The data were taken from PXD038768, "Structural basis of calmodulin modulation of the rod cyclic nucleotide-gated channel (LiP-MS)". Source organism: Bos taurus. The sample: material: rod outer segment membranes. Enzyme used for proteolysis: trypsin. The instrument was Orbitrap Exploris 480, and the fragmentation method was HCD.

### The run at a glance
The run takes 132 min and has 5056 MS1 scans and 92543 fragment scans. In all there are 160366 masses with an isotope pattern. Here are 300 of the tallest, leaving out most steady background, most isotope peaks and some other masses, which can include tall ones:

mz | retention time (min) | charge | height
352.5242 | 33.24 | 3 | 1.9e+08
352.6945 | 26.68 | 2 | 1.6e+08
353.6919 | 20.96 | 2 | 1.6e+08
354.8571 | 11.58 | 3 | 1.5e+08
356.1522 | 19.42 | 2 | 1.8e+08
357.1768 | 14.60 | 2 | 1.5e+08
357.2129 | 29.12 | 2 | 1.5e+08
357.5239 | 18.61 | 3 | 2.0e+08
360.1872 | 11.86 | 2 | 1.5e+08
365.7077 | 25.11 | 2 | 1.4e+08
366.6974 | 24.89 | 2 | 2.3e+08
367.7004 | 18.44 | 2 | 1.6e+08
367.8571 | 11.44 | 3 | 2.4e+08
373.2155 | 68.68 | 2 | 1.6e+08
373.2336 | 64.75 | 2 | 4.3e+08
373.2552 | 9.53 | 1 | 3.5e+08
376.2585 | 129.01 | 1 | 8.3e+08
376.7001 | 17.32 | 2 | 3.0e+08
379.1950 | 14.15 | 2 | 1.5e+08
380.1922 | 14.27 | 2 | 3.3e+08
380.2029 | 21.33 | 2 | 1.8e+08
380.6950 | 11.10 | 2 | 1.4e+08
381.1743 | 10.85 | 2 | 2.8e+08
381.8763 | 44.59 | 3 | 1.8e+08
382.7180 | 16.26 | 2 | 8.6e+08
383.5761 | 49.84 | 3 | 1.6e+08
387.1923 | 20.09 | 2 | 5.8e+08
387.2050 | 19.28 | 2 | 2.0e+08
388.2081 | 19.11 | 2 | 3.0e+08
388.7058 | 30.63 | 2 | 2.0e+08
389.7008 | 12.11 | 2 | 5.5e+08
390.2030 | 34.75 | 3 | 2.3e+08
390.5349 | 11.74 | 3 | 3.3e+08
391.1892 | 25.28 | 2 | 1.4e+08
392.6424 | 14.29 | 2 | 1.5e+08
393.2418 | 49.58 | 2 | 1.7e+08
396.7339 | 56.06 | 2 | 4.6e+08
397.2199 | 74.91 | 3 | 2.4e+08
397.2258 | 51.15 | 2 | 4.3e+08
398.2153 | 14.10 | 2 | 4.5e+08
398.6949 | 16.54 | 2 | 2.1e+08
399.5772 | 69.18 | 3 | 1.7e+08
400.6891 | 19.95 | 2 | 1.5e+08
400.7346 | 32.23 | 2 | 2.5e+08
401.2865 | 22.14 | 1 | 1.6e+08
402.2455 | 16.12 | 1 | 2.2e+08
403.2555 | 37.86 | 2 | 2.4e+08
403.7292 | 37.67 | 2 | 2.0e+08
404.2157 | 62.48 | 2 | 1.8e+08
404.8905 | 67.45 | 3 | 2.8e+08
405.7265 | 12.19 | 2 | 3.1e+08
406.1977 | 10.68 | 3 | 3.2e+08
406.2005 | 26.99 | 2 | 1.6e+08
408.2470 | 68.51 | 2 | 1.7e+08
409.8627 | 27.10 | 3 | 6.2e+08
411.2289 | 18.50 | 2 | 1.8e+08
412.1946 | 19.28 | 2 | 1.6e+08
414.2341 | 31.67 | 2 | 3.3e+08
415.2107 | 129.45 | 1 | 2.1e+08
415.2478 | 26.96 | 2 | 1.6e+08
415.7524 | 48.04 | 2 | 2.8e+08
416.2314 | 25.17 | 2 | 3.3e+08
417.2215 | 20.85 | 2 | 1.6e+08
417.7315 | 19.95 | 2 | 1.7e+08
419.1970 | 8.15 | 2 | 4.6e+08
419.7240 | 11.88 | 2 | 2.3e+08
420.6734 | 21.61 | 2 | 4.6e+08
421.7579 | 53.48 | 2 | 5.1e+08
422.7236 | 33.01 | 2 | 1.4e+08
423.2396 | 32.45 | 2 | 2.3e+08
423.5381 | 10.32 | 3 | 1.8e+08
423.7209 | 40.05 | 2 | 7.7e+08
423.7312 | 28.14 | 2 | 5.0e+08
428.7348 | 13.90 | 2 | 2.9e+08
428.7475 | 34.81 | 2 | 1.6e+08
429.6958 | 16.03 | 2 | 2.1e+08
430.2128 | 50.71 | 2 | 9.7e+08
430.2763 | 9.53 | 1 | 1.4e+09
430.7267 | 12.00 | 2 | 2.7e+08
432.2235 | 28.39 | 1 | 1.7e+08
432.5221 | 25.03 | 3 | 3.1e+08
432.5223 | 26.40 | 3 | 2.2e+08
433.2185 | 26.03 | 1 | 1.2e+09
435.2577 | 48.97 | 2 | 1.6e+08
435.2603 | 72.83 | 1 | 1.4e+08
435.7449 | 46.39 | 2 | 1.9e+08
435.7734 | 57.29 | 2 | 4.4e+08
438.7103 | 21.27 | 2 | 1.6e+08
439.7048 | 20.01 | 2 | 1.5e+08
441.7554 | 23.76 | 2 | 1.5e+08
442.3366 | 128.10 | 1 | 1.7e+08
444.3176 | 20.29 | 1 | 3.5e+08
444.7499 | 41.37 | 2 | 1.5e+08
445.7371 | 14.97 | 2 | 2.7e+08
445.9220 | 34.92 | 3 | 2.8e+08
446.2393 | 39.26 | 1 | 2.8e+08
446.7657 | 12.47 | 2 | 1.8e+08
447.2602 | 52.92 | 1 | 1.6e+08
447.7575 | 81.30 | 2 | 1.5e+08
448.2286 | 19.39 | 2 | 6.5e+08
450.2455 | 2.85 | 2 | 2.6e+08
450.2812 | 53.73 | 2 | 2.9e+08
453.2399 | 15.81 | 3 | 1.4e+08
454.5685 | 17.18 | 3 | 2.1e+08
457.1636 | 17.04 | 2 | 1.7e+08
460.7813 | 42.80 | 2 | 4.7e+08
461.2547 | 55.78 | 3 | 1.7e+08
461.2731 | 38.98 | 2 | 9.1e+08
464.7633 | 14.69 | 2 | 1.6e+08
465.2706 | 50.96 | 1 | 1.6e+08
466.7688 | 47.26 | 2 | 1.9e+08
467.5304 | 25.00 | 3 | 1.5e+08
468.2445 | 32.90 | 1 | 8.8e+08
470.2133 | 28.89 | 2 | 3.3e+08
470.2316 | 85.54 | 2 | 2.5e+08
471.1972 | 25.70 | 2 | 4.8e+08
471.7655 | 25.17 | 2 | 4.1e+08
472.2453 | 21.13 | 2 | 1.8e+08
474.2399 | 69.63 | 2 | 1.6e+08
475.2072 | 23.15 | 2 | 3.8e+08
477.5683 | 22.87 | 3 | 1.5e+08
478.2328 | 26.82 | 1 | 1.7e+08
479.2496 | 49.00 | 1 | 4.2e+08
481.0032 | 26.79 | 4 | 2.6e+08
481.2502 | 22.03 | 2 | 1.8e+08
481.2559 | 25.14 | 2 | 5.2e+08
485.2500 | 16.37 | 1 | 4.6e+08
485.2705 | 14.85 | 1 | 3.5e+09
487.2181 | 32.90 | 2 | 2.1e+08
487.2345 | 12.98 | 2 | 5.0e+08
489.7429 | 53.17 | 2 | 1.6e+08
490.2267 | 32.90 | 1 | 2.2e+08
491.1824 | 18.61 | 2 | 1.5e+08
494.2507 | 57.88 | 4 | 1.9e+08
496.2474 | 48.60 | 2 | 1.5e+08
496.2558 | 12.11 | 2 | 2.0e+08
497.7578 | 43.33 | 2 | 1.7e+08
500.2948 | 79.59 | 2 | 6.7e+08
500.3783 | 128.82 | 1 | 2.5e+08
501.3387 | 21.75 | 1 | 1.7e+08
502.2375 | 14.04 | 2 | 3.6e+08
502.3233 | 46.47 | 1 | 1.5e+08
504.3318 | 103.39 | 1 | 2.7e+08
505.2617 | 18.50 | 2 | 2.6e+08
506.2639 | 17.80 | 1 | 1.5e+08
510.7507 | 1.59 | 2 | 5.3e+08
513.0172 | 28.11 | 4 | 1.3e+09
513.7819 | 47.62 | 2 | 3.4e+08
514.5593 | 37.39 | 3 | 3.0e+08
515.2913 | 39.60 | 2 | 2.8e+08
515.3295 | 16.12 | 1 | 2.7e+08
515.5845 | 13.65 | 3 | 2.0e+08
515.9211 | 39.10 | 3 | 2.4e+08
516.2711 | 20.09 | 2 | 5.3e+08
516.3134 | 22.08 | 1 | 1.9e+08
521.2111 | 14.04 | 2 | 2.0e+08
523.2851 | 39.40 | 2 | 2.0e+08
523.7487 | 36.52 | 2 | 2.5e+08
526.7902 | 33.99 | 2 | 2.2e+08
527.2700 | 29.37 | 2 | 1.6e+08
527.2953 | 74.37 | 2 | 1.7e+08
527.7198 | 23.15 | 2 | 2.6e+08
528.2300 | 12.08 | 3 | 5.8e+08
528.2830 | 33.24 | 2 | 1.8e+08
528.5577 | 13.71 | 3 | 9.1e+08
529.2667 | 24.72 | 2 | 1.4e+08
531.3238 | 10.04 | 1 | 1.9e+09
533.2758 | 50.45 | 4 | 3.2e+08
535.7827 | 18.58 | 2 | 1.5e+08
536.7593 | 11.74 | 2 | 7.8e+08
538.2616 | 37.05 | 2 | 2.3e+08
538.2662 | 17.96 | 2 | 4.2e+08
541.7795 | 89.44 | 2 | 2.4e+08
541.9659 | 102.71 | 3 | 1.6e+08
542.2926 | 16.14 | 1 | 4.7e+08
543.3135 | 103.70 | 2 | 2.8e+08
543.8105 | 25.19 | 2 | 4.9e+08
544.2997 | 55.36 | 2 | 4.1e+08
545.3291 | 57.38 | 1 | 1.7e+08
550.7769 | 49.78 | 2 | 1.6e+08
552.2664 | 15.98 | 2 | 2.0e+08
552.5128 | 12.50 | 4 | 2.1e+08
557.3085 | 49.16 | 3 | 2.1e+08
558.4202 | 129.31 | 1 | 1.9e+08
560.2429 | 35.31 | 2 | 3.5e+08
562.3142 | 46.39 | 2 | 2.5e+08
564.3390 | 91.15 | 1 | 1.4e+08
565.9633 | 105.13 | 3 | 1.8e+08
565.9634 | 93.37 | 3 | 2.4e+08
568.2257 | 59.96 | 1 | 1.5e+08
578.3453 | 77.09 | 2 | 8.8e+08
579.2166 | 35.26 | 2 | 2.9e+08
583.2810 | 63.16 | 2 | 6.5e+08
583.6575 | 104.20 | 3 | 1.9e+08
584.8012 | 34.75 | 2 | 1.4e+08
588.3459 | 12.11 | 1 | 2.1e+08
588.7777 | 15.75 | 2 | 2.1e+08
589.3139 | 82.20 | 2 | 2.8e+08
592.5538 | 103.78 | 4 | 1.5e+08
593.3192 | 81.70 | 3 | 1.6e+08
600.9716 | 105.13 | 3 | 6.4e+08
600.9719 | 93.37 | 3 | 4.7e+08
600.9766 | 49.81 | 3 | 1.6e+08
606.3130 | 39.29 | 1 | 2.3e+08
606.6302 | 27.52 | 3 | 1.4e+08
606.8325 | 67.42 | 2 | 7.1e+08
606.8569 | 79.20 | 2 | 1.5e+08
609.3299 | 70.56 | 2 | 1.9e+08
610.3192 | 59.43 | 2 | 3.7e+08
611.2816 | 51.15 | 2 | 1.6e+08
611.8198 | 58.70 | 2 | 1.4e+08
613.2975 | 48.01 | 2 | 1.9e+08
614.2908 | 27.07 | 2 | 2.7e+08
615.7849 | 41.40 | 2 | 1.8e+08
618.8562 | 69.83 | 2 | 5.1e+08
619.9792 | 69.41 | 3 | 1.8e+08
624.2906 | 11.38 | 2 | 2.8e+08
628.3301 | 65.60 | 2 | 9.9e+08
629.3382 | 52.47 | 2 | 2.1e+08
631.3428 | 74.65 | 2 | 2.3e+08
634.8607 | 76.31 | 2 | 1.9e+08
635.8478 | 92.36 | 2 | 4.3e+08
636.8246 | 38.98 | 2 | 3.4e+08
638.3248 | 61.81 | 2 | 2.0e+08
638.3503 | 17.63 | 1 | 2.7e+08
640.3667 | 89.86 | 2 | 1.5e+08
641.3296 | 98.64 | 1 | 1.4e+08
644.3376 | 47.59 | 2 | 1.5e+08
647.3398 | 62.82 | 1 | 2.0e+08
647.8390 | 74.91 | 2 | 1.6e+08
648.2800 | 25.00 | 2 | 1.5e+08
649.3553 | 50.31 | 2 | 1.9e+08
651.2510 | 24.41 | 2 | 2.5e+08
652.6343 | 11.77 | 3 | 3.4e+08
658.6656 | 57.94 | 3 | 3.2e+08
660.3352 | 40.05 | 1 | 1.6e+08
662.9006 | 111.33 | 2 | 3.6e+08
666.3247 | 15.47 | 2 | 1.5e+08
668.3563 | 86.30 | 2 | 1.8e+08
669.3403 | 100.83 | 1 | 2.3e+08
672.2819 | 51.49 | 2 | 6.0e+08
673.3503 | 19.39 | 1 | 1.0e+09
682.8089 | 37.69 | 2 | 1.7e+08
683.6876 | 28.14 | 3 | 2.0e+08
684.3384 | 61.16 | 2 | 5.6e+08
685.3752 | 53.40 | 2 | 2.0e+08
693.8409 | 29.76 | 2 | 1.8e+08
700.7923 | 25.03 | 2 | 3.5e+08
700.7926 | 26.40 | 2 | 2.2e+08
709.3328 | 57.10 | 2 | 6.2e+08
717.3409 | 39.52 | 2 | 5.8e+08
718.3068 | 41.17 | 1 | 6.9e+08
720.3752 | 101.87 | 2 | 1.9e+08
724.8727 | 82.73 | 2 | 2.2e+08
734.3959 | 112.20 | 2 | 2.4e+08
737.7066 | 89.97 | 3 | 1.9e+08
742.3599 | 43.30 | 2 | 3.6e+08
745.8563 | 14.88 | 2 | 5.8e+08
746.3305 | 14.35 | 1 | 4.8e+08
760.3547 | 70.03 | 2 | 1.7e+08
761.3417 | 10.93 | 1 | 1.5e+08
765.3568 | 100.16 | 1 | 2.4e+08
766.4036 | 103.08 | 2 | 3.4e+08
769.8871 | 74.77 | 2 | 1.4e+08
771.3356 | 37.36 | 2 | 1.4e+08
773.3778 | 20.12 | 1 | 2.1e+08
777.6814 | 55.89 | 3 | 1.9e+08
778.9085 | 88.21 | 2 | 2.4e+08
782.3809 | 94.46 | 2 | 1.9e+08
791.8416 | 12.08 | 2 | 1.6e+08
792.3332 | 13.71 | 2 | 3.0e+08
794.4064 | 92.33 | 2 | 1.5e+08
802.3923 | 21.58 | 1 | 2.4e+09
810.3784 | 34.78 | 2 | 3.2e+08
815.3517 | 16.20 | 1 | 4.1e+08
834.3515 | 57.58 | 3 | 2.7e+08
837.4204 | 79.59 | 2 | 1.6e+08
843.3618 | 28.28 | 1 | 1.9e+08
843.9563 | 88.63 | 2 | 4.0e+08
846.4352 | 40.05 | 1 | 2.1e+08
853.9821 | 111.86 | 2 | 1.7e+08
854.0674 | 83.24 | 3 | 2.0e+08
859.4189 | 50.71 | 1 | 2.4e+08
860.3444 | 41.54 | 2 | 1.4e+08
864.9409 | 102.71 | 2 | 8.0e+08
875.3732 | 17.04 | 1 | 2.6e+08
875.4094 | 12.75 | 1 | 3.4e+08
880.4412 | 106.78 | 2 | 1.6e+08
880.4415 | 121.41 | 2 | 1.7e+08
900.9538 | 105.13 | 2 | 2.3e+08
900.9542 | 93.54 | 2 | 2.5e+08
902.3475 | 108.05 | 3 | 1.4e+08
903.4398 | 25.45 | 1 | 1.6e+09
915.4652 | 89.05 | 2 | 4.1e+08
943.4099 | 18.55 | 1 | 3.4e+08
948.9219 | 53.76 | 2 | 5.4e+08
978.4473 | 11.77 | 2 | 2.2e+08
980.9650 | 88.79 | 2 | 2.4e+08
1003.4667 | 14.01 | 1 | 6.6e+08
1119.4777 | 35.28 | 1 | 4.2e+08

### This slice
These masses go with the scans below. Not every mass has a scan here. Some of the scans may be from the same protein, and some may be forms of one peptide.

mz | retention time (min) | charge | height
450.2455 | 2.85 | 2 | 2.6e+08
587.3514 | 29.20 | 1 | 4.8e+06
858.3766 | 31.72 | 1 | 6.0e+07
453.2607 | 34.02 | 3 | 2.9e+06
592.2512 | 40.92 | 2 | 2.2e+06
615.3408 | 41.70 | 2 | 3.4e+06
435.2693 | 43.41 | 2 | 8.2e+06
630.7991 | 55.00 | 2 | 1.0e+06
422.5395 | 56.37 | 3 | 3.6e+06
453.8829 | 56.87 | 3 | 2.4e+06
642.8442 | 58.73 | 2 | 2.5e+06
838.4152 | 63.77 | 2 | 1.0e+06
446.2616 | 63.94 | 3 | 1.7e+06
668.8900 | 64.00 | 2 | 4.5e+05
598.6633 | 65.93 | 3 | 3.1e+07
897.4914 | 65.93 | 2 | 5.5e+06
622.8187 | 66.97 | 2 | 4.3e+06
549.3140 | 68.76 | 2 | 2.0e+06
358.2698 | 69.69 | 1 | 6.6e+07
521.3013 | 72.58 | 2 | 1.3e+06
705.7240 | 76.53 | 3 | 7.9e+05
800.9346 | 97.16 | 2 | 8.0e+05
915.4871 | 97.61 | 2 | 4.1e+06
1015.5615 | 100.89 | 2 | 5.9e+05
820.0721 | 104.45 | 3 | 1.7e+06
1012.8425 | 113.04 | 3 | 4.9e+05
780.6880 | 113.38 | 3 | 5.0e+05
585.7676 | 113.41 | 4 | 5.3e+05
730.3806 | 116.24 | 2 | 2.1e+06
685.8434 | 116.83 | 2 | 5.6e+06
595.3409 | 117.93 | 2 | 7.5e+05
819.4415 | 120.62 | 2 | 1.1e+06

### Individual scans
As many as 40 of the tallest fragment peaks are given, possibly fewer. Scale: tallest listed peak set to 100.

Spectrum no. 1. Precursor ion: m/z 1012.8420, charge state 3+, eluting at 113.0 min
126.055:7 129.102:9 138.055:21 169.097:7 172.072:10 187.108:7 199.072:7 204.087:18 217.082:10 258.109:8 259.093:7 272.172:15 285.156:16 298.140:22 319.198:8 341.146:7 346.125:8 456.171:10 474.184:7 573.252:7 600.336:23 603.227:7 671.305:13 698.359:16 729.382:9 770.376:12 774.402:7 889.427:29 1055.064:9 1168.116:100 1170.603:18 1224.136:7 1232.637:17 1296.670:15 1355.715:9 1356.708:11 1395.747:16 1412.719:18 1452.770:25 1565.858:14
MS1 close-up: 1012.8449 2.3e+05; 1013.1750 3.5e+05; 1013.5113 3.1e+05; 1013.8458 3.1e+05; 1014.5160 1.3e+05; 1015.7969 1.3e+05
Fragment assignments:
y3 +TAK 319.198
y9 889.427
y12 +PAL 1170.603
y14 +PK 1395.747
y15 +G 1452.770
y16 +L 1565.858
y21^2+ 1055.064
y23^2+ +PE 1168.116
y24^2+ +E 1232.637
y26^2+ +GA 1296.670
b2 +VS 187.108
b6 573.252
y1-H2O 129.102
b2-H2O 169.097
b3-H2O 298.140
internal SE-H2O 199.072
internal SE 217.082
internal EGA 258.109
internal EE 259.093
internal SEE 346.125
internal PEAMLE 671.305
Proposed sequence: VSEEGAEPEAMLEVLGPKPALPAGTEDTAK
Estimated probability: 90%

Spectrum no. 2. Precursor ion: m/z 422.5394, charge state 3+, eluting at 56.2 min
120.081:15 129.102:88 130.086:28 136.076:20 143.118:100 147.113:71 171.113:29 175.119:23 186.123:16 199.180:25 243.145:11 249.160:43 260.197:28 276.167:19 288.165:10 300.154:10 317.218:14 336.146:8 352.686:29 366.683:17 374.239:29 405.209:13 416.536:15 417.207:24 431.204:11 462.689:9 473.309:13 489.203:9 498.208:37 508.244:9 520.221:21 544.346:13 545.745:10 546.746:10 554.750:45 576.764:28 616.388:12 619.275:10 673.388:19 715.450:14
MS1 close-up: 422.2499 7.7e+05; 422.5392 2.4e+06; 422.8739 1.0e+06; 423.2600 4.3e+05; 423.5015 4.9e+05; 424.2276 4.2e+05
Fragment assignments:
y1 +R 175.119
y2 +T 276.167
y3 +E 405.209
y9^2+ 520.221
y10^2+ +I 576.764
a2 199.180
precursor-H2O^3+ 416.536
Proposed sequence: LIAPVAEEETR + a calcium ion in place of two protons (+37.947 Da) (site open)
Estimated probability: 40%

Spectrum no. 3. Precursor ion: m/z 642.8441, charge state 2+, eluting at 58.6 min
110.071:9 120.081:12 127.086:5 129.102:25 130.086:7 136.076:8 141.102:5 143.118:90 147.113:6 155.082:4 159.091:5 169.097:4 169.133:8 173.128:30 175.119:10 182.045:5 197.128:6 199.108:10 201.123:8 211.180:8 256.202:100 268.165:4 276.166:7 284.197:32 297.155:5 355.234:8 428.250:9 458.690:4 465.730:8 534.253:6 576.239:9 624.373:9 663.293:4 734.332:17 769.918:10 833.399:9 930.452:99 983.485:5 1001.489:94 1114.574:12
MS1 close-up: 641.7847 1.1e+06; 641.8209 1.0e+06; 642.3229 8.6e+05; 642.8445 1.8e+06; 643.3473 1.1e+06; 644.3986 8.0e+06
Fragment assignments:
y1 +R 175.119
y2 +T 276.166
y4 +EE 534.253
y5 +E 663.293
y6 +A 734.332
y7 +V 833.399
y8 +P 930.452
y8^2+ 465.730
y9 +A 1001.489
y10 +I 1114.574
b2 +[Carbamidomethyl]-LI 284.197
b3 +A 355.234
y9-H2O 983.485
a1 143.118
a2 256.202
internal AP-CO 141.102
internal AP 169.097
internal PV-CO 169.133
internal PV 197.128
internal APV 268.165
Proposed sequence: [Carbamidomethyl]-LIAPVAEEETR
Estimated probability: 75%

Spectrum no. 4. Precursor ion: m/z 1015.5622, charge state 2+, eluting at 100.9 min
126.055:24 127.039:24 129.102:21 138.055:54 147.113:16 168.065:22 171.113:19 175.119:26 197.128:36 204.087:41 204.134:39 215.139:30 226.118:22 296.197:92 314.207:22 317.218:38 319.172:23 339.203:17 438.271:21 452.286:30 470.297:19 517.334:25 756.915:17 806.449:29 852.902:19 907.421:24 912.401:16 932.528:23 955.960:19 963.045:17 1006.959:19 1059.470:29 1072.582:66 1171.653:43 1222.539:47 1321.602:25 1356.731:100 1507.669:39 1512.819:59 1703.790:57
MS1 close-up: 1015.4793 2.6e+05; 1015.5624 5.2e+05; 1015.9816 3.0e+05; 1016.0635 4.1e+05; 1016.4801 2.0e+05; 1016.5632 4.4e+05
Fragment assignments: no ion series assigned
Proposed sequence: not identified

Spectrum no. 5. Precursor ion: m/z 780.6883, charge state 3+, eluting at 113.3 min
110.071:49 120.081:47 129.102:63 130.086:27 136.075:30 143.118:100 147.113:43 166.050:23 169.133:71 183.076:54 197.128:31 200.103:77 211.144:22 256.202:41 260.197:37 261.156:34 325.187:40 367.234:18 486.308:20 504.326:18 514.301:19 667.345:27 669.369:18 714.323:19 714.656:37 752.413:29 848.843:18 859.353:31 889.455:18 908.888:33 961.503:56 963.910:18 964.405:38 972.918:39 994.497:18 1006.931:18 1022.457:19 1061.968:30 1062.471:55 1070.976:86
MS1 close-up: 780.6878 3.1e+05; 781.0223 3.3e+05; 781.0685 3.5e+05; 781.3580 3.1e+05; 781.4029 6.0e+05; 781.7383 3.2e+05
Fragment assignments:
y1 +K 147.113
y3 +GG 261.156
y9 994.497
y16^2+ 859.353
y17^2+ +V 908.888
y18^2+ +Q 972.918
y19^2+ +V 1022.457
y20^2+ +P 1070.976
y20^3+ 714.323
b2 +AQ 200.103
y1-H2O 129.102
y1-NH3 130.086
y8-H2O 889.455
y18-H2O^2+ 963.910
y18-NH3^2+ 964.405
y20-H2O^2+ 1061.968
y20-NH3^2+ 1062.471
b2-NH3 183.076
internal PV-CO 169.133
internal PV 197.128
internal QPV 325.187
Imm-F 120.081
y20^3+ M+1 714.656
Proposed sequence: AQPVQVAEGSEPDSFWEALGGK and a calcium ion in place of two protons (+37.947 Da), position not fixed by the fragments
Estimated probability: 40%

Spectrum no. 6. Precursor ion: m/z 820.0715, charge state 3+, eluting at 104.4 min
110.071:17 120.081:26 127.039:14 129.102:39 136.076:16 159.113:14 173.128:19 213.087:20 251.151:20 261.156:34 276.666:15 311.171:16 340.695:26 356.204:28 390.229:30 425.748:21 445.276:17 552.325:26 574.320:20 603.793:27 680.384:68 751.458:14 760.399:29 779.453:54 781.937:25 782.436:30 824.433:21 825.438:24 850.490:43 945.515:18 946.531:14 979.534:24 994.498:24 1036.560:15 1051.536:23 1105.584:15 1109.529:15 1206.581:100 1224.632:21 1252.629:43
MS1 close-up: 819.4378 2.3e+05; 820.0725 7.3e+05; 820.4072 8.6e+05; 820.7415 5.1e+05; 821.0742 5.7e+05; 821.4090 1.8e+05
Fragment assignments:
y3 +GGK 261.156
y5 +AL 445.276
y6 +E 574.320
y7 +W 760.399
y9 +SF 994.498
y10 +D 1109.529
y11 +P 1206.581
y11^2+ 603.793
b3 +RAQ 356.204
b5 +PV 552.325
b5^2+ 276.666
b6 +Q 680.384
b6^2+ 340.695
b7 +V 779.453
b7^2+ 390.229
b8 +A 850.490
b8^2+ 425.748
b9 +E 979.534
b10 +G 1036.560
b12 +SE 1252.629
y1-H2O 129.102
b11-H2O 1105.584
a7 751.458
a12 1224.632
internal PD 213.087
Imm-F 120.081
Proposed sequence: RAQPVQVAEGSEPDSFWEALGGK
Estimated probability: 99%

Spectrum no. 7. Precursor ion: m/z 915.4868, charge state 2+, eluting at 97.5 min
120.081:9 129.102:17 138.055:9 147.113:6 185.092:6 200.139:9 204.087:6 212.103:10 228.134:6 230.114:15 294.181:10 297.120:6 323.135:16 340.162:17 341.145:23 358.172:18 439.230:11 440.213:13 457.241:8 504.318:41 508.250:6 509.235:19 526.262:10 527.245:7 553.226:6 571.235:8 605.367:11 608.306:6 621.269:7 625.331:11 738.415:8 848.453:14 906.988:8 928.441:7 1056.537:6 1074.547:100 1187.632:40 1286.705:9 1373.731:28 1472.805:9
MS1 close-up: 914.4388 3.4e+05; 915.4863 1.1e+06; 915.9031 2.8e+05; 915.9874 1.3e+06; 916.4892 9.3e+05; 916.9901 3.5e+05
Fragment assignments:
y1 +K 147.113
y2 +F 294.181
y4 +PL 504.318
y5 +T 605.367
y8 +GGE 848.453
y10 +PE 1074.547
y11 +L 1187.632
y12 +V 1286.705
y13 +S 1373.731
y14 +V 1472.805
b2 +QT 230.114
b3 +Q 358.172
b4 +V 457.241
y1-H2O 129.102
y10-H2O 1056.537
b2-H2O 212.103
b3-H2O 340.162
b3-NH3 341.145
b4-H2O 439.230
b4-NH3 440.213
b5-H2O 526.262
b5-NH3 527.245
b6-H2O 625.331
b7-H2O 738.415
internal QV-CO 200.139
internal QV 228.134
internal PEGGET 571.235
Imm-F 120.081
Proposed sequence: QTQVSVLPEGGETPLFK
Estimated probability: 99%

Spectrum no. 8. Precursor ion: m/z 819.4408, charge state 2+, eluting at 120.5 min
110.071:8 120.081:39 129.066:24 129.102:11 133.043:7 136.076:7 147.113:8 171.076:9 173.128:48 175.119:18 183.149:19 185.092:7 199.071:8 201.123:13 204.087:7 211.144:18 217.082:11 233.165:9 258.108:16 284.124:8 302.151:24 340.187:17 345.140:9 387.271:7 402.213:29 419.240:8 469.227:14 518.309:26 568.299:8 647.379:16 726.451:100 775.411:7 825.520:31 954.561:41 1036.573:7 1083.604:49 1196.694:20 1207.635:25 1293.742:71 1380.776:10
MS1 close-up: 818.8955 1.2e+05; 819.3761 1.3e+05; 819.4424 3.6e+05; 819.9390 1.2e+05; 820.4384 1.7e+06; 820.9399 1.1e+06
Fragment assignments:
y1 +R 175.119
y3 +VL 387.271
y6 +PLE 726.451
y7 +V 825.520
y8 +E 954.561
y9 +E 1083.604
y10 +L 1196.694
y11 +P 1293.742
y11^2+ 647.379
y12 +S 1380.776
b2 +GA 129.066
b3 +E 258.108
b4 +S 345.140
internal PL-CO 183.149
internal SP 185.092
internal ES-H2O 199.071
internal PL 211.144
internal ES 217.082
internal PLE 340.187
internal PLEE 469.227
internal PLEEV 568.299
Proposed sequence: GAESPLEEVPLEVLR
Estimated probability: 99%

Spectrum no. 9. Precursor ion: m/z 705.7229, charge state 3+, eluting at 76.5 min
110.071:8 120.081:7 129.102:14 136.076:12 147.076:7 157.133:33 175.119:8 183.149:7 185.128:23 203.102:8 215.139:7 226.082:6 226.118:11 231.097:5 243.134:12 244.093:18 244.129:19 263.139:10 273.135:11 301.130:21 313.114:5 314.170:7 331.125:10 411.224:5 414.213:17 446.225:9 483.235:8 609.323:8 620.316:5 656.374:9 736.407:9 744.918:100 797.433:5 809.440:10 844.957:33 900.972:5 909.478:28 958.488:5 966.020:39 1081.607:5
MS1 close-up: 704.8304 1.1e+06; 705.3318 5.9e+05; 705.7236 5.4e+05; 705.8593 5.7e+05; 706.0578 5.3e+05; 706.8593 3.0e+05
Fragment assignments:
y1 +R 175.119
y6 656.374
y10 1081.607
y14^2+ 744.918
y15^2+ +E 809.440
y16^2+ +A 844.957
y17^2+ +E 909.478
y18^2+ +L 966.020
b2 +AI 185.128
y14-NH3^2+ 736.407
y17-NH3^2+ 900.972
b6-H2O 609.323
a2 157.133
internal LE-CO 215.139
internal QP 226.118
internal LE 243.134
internal LEA 314.170
Proposed sequence: AILEAEPGPRPSLQPSPSIR
Estimated probability: 90%

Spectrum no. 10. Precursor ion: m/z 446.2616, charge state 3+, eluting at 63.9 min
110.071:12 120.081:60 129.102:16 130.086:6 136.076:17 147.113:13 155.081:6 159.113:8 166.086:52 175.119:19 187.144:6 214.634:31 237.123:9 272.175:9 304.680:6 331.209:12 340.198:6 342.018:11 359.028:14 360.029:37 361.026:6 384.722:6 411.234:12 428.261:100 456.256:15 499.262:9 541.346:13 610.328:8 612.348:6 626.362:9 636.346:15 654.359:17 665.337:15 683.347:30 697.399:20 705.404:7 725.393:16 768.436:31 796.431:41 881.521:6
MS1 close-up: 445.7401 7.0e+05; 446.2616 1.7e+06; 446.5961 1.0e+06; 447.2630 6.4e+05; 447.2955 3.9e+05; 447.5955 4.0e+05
Fragment assignments:
y1 +R 175.119
y3 +GV 331.209
y4 +P 428.261
y4^2+ 214.634
y5 +L 541.346
y11^2+ 612.348
b4 499.262
b6 +PS 683.347
b7 +L 796.431
y4-NH3 411.234
b6-H2O 665.337
a7 768.436
Proposed sequence: INRDPSLLPGVR
Estimated probability: 99%

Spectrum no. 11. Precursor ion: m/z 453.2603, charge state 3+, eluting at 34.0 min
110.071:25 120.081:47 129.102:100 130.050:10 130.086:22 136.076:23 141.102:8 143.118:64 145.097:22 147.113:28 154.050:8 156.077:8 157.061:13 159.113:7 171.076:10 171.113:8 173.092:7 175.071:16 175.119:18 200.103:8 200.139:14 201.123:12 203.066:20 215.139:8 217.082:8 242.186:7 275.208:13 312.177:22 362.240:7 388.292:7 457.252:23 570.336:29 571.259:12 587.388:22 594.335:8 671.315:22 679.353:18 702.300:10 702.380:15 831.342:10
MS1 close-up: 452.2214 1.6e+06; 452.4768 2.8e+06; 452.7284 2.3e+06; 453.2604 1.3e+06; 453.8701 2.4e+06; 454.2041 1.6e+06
Fragment assignments:
y1 +K 147.113
y2 +K 275.208
y3 +L 388.292
y5 +AQ 587.388
y10^2+ 594.335
b1 +[Carbamidomethyl]-L 171.113
y1-H2O 129.102
y1-NH3 130.086
b2-H2O^2+ 141.102
a1 143.118
Proposed sequence: [Carbamidomethyl]-LKDEEVAQLKK
Estimated probability: 80%

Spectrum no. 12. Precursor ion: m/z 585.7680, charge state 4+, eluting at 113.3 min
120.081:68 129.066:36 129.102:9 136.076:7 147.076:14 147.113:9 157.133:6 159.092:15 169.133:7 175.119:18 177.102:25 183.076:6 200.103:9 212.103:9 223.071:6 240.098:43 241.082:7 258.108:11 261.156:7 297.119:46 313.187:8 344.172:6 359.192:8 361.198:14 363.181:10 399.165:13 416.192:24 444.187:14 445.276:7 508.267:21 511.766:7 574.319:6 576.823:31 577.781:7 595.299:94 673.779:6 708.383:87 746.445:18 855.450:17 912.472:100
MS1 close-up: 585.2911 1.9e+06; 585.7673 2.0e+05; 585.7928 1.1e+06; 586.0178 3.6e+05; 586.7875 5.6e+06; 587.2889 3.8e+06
Fragment assignments:
y1 +K 147.113
y3 +GG 261.156
y5 +AL 445.276
y6 +E 574.319
b2 +AQ 200.103
y1-H2O 129.102
b2-NH3 183.076
Imm-F 120.081
Imm-W 159.092
Proposed sequence: AQPVQVAEGSEPDSFWEALGGK and a calcium ion in place of two protons (+37.947 Da), position not fixed by the fragments
Estimated probability: 40%

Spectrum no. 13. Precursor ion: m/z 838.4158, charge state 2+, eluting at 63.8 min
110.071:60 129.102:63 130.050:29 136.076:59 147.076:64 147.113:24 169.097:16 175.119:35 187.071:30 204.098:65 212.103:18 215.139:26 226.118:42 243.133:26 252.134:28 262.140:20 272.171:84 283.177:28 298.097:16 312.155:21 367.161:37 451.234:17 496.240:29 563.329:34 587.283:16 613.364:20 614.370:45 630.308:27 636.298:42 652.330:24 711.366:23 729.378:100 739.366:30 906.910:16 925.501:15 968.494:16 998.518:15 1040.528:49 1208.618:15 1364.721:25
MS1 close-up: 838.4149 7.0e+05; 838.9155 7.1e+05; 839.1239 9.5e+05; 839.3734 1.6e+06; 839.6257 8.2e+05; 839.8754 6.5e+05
Fragment assignments:
y1 +Q 147.076
y2 +G 204.098
y3 +Y 367.161
y6 +PAT 636.298
b2 +IE 243.133
b6 630.308
b7 +V 729.378
b9 +PV 925.501
b10 +D 1040.528
b12 +PA 1208.618
y1-NH3 130.050
y2-NH3 187.071
b7-H2O 711.366
a2 215.139
internal PA 169.097
internal PVD 312.155
Imm-Y 136.076
Proposed sequence: IEGSDKVPVDPATYGQ
Estimated probability: 99%

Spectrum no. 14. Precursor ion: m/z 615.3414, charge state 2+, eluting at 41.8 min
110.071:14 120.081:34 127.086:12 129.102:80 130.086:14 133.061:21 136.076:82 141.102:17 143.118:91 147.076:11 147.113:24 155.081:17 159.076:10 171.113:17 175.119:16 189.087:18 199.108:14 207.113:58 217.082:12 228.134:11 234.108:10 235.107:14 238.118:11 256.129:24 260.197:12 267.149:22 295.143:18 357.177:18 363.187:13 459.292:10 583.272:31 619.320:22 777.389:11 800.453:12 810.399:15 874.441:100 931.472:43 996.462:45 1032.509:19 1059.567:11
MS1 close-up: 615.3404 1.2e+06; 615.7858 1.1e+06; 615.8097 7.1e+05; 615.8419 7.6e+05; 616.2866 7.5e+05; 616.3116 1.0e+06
Fragment assignments:
y1 +K 147.113
y2 +L 260.197
y4 +AQ 459.292
y8 931.472
y9 +K 1059.567
b1 +[Carbamidomethyl]-L 171.113
y1-H2O 129.102
y1-NH3 130.086
a1 143.118
Proposed sequence: [Carbamidomethyl]-LKDEEVAQLK
Estimated probability: 90%

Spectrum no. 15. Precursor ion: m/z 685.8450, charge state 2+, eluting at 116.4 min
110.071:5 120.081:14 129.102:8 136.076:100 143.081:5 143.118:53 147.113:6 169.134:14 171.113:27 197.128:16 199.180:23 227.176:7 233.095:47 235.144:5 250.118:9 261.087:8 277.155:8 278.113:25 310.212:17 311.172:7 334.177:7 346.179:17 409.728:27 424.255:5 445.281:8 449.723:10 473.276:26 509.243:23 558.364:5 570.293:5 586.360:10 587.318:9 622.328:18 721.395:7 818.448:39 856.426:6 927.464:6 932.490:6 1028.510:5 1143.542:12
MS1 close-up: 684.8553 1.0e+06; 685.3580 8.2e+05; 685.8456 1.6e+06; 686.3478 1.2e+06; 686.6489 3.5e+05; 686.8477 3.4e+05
Fragment assignments: no ion series assigned
Proposed sequence: none found

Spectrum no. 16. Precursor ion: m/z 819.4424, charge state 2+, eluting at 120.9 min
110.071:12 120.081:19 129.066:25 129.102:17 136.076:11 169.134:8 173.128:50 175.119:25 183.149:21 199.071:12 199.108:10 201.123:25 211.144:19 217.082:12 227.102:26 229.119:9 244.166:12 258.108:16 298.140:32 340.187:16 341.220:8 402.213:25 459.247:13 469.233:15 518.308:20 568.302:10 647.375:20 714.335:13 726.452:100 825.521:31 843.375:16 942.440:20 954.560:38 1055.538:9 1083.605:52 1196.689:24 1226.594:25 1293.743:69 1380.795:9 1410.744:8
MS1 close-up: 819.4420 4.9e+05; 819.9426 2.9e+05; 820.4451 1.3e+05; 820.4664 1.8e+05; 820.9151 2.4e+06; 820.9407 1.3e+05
Same precursor as scan 8 and at about the same time. The peaks in common include that scan's y1, y6, y7, y8, y9, y10, y11 and y11^2+.
Fragment assignments:
y1 +R 175.119
y6 726.452
y7 +V 825.521
y8 +E 954.560
y9 +E 1083.605
y10 +L 1196.689
y11 +P 1293.743
y11^2+ 647.375
b2 +GA 129.066
b3 +E 258.108
internal PL-CO 183.149
internal ES-H2O 199.071
internal EV-CO 201.123
internal PL 211.144
internal ES 217.082
internal EV 229.119
internal PLE 340.187
internal PLEE 469.233
internal PLEEV 568.302
Proposed sequence: GAESPLEEVPLEVLR
Estimated probability: 99%

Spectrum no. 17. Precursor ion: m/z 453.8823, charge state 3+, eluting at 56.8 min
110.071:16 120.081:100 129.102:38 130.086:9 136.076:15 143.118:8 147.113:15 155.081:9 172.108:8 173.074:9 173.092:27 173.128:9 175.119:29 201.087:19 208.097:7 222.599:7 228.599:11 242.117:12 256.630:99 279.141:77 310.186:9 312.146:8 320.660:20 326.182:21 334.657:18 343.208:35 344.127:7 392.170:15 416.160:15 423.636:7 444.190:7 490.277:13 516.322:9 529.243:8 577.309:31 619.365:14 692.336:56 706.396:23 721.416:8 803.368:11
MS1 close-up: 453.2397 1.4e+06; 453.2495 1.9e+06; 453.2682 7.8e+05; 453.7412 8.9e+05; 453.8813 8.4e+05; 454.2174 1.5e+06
Fragment assignments: no ion series assigned
Proposed sequence: not identified

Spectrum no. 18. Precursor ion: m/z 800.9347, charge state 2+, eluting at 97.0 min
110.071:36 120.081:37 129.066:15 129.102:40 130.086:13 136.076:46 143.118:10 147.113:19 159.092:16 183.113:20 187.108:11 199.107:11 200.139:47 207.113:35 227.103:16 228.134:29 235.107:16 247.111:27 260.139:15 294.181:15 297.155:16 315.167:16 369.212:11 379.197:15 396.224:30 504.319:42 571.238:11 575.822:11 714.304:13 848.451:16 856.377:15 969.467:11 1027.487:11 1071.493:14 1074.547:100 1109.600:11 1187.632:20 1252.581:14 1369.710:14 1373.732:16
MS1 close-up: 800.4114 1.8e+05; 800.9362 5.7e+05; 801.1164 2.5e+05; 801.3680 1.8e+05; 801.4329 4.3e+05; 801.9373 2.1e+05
Compared with scan 7, this peptide measures about 229.10 Da lighter. Recurring here: scan 7's y1, y2, y4, y8, y10, y11 and y13. Shifted by that mass: scan 7's b4 to 228.134 (b2 here).
Fragment assignments:
y1 +K 147.113
y2 +F 294.181
y4 +PL 504.319
y8 848.451
y10 +PE 1074.547
y11 +L 1187.632
y13 +SV 1373.732
b2 +QV 228.134
b3 +S 315.167
y1-H2O 129.102
y1-NH3 130.086
b3-H2O 297.155
a2 200.139
internal VS 187.108
internal TP 199.107
internal PE 227.103
internal PEGGET 571.238
Imm-F 120.081
Proposed sequence: QVSVLPEGGETPLFK
Estimated probability: 99%

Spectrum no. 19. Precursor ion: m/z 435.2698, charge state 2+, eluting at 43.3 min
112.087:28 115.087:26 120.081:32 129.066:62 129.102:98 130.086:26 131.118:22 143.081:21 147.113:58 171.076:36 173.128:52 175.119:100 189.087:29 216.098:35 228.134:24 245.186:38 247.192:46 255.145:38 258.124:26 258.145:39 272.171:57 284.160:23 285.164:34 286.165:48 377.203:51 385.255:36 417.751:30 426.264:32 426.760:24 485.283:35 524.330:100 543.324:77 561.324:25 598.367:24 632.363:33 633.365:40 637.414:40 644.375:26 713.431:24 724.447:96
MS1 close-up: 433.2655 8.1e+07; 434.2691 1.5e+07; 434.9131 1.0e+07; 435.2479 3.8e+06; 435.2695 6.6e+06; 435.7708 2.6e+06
Fragment assignments:
y1 +R 175.119
y2 +P 272.171
y3 +I 385.255
b2 +GA 129.066
b3 +S 216.098
b5 +IR 485.283
b6 +I 598.367
y2-NH3 255.145
y4-NH3 524.330
y5-NH3 637.414
y6-NH3 724.447
precursor-H2O^2+ 426.264
precursor-NH3^2+ 426.760
Imm-R-NH3 112.087
Proposed sequence: GASIRIPR
Estimated probability: 80%

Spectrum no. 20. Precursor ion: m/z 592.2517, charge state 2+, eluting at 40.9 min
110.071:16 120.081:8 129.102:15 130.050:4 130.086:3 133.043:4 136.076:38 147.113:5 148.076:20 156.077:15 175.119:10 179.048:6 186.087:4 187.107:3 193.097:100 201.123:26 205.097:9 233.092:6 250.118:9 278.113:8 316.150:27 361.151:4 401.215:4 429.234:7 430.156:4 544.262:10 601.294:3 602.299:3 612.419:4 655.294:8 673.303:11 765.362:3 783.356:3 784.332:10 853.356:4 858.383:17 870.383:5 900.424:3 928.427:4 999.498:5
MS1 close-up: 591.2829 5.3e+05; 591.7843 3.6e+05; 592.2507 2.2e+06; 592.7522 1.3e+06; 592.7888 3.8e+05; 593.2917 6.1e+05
Fragment assignments: no ion series assigned
Proposed sequence: unidentified

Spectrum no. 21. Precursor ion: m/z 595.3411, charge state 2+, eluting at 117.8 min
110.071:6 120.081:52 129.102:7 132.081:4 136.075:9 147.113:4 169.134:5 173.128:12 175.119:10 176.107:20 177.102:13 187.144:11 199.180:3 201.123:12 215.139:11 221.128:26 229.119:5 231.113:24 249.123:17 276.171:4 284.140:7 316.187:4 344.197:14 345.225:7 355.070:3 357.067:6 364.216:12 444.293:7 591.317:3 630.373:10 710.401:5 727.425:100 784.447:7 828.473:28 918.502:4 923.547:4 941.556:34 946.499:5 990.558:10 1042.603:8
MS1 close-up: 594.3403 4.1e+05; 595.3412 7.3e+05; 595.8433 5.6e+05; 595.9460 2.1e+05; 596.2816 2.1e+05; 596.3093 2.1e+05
Fragment assignments:
y1 +R 175.119
y3 +GL 345.225
y4 +V 444.293
y5 +W 630.373
y6 +P 727.425
y6^2+ 364.216
y7 +T 828.473
y8 +L 941.556
y9 +T 1042.603
b2 +FT 249.123
y6-NH3 710.401
y8-H2O 923.547
b2-H2O 231.113
b3-H2O 344.197
a2 221.128
internal TL-CO 187.144
internal TL 215.139
internal PW 284.140
internal TLT 316.187
Imm-F 120.081
Proposed sequence: FTLTPWVGLR
Estimated probability: 99%

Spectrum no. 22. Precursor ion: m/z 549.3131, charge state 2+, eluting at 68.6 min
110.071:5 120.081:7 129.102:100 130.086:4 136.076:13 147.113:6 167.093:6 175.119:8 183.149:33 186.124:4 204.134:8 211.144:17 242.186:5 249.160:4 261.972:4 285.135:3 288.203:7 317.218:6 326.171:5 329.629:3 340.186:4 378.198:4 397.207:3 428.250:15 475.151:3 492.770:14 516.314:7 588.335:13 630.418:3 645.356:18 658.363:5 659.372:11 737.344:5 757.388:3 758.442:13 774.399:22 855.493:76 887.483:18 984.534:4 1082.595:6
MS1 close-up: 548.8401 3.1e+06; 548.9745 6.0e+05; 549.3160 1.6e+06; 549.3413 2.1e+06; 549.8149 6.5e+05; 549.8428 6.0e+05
Fragment assignments:
y1 +K 147.113
y4 +SGS 378.198
y6 +PL 588.335
y7 +A 659.372
y8 +D 774.399
y9 +L 887.483
y10 +P 984.534
y10^2+ 492.770
b2 +LP 211.144
y1-H2O 129.102
y1-NH3 130.086
a2 183.149
internal PLD 326.171
internal PLDA 397.207
Proposed sequence: LPLDAPLSGSK
Estimated probability: 98%

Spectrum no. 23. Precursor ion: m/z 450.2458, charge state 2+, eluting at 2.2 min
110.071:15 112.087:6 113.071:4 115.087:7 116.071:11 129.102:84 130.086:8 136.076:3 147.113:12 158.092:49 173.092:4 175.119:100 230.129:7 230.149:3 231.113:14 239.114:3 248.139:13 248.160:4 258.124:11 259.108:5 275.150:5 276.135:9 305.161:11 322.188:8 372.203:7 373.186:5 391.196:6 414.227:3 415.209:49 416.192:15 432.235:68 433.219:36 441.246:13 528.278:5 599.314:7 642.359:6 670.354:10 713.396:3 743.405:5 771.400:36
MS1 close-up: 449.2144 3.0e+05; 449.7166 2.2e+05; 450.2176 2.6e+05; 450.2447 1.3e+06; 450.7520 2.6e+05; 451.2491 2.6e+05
Fragment assignments: no ion series assigned
Proposed sequence: unidentified

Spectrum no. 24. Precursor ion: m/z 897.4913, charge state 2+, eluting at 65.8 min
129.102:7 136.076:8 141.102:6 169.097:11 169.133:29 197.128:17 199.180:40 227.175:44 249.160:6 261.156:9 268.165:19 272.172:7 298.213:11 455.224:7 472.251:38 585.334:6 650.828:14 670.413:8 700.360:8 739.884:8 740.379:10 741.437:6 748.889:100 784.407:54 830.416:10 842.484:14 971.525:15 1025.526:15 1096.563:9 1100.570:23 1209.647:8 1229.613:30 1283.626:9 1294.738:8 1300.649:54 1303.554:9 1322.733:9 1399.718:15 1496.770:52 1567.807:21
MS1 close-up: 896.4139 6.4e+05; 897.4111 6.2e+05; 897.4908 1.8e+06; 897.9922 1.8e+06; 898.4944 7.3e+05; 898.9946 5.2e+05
Fragment assignments:
y2 +NK 261.156
y4 +PN 472.251
y5 +I 585.334
y6 +R 741.437
y7 +T 842.484
y8 +E 971.525
y9 +E 1100.570
y10 +E 1229.613
y11 +A 1300.649
y11^2+ 650.828
y12 +V 1399.718
y12^2+ 700.360
y13 +P 1496.770
y13^2+ 748.889
y14 +A 1567.807
y14^2+ 784.407
b2 +LI 227.175
b3 +A 298.213
b11 1209.647
b12 +I 1322.733
y1-H2O 129.102
y4-NH3 455.224
y11-NH3 1283.626
y13-H2O^2+ 739.884
y13-NH3^2+ 740.379
a2 199.180
a12 1294.738
internal AP-CO 141.102
internal AP 169.097
internal PV-CO 169.133
internal PV 197.128
internal APV 268.165
Proposed sequence: LIAPVAEEETRIPNNK
Estimated probability: 99%

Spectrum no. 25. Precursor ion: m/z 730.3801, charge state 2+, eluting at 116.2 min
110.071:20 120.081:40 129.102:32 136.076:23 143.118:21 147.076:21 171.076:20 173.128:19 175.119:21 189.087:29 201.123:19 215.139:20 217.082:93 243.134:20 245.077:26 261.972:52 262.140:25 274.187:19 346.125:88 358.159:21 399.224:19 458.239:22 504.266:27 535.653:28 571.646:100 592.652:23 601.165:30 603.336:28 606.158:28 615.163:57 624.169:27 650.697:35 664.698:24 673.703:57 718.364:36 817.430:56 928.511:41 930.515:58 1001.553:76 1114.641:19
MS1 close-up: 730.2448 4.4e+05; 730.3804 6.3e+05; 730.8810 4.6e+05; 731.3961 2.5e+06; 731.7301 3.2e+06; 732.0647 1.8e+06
Fragment assignments:
y2 +DK 262.140
y4 +LE 504.266
y5 +V 603.336
y6 +D 718.364
y7 +V 817.430
y8 +L 930.515
y9 +A 1001.553
y10 +L 1114.641
b2 +TD 217.082
b3 +E 346.125
y1-H2O 129.102
a2 189.087
internal DEL 358.159
internal ALVD 399.224
Proposed sequence: TDELALVDVLEDK
Estimated probability: 99%

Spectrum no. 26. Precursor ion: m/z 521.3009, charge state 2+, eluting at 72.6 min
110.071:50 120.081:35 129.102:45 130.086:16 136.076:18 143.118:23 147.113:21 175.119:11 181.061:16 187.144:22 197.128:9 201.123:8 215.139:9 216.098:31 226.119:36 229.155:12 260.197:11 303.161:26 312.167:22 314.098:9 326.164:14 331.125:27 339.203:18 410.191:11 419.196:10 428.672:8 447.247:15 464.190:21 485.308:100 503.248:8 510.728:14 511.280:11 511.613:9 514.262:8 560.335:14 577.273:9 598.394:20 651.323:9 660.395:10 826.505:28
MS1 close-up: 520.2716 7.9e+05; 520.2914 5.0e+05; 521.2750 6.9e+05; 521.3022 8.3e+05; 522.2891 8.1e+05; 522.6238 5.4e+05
Fragment assignments:
y1 +K 147.113
y2 +L 260.197
y4 +PQ 485.308
y5 +I 598.394
y7 +DI 826.505
b2 +SQ 216.098
b3 +D 331.125
y1-H2O 129.102
y1-NH3 130.086
b3-NH3 314.098
internal IPQ 339.203
Proposed sequence: SQDIIPQLK
Estimated probability: 99%

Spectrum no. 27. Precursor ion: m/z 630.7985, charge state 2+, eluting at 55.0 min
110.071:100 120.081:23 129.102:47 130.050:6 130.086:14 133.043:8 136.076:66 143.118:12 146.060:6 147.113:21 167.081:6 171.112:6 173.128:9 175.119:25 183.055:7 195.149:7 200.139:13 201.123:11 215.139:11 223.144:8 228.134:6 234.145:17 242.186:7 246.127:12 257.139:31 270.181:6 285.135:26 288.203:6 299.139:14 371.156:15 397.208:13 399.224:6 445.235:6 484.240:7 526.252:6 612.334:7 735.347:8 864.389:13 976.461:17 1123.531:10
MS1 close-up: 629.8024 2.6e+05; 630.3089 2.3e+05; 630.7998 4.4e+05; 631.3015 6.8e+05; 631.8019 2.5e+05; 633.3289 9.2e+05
Fragment assignments:
y1 +K 147.113
y2 +S 234.145
y3 +Y 397.208
y4 +E 526.252
y8 976.461
y9 +F 1123.531
b2 +HF 285.135
b6 735.347
b7 +E 864.389
y1-H2O 129.102
y1-NH3 130.086
a2 257.139
Imm-H 110.071
Imm-F 120.081
Imm-Y 136.076
Proposed sequence: HFSSYLEYSK
Estimated probability: 99%

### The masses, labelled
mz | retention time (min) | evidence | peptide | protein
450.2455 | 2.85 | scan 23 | unlabelled | -
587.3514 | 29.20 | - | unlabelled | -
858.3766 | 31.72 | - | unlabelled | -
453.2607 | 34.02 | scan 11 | [Carbamidomethyl]-LKDEEVAQLKK (uncertain) | LDHB, if the peptide is right
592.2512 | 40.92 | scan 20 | unlabelled | -
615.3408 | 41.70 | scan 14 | [Carbamidomethyl]-LKDEEVAQLK | LDHB
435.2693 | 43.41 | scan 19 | GASIRIPR (uncertain) | -
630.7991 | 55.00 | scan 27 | HFSSYLEYSK | COMT
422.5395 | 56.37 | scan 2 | LIAPVAEEETR with a calcium ion in place of two protons (+37.947 Da) (unlocalised) (only a guess) | LDHB, if the peptide is right
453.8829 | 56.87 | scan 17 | unlabelled | -
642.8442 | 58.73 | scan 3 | [Carbamidomethyl]-LIAPVAEEETR (uncertain) | LDHB, if the peptide is right
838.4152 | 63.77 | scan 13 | IEGSDKVPVDPATYGQ | GSN
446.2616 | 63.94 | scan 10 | INRDPSLLPGVR | GRM2
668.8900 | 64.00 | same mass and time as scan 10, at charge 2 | INRDPSLLPGVR | GRM2
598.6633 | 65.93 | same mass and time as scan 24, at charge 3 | LIAPVAEEETRIPNNK | LDHB
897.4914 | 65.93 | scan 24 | LIAPVAEEETRIPNNK | LDHB
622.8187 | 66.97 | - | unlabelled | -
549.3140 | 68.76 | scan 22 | LPLDAPLSGSK | TBC1D10A
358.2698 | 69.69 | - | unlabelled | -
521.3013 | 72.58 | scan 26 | SQDIIPQLK | COMT
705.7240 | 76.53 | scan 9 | AILEAEPGPRPSLQPSPSIR | TBC1D10A
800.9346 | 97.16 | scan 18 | QVSVLPEGGETPLFK | GSN
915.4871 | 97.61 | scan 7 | QTQVSVLPEGGETPLFK | GSN
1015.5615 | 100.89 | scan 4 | unlabelled | -
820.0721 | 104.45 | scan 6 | RAQPVQVAEGSEPDSFWEALGGK | GSN
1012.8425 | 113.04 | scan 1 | VSEEGAEPEAMLEVLGPKPALPAGTEDTAK | GSN
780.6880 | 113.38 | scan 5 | AQPVQVAEGSEPDSFWEALGGK, carrying a calcium ion in place of two protons (+37.947 Da) at an undetermined site (only a guess) | GSN, if the peptide is right
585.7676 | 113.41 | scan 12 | AQPVQVAEGSEPDSFWEALGGK and a calcium ion in place of two protons (+37.947 Da), position not fixed by the fragments (only a guess) | GSN, if the peptide is right
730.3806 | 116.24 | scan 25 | TDELALVDVLEDK | LDHB
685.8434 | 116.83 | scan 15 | unlabelled | -
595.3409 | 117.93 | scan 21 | FTLTPWVGLR | ATRN
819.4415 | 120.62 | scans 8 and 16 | GAESPLEEVPLEVLR | TBC1D10A

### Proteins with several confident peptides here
- Scans 1, 6, 7, 13 and 18: 5 peptides of Gelsolin (GSN, Q3SX14). These scans cover residues 209-238, 323-339, 401-416 and 575-597 of its 731 residues. Scans 5 and 12 may belong here too.
- Scans 8, 9, 16 and 22: 3 peptides of TBC1 domain family member 10A (TBC1D10A, F1MB46). These scans cover residues 100-114 and 426-456 of its 540 residues.
- Scans 14, 24 and 25: 3 peptides of L-lactate dehydrogenase B chain (LDHB, Q5E9B1). These scans cover residues 8-23, 46-58 and 309-318 of its 334 residues. Scans 2, 3 and 11 may belong here too.
- Scans 26 and 27: 2 peptides of Catechol O-methyltransferase (COMT, A7MBI7). These scans cover residues 170-178 and 244-253 of its 272 residues.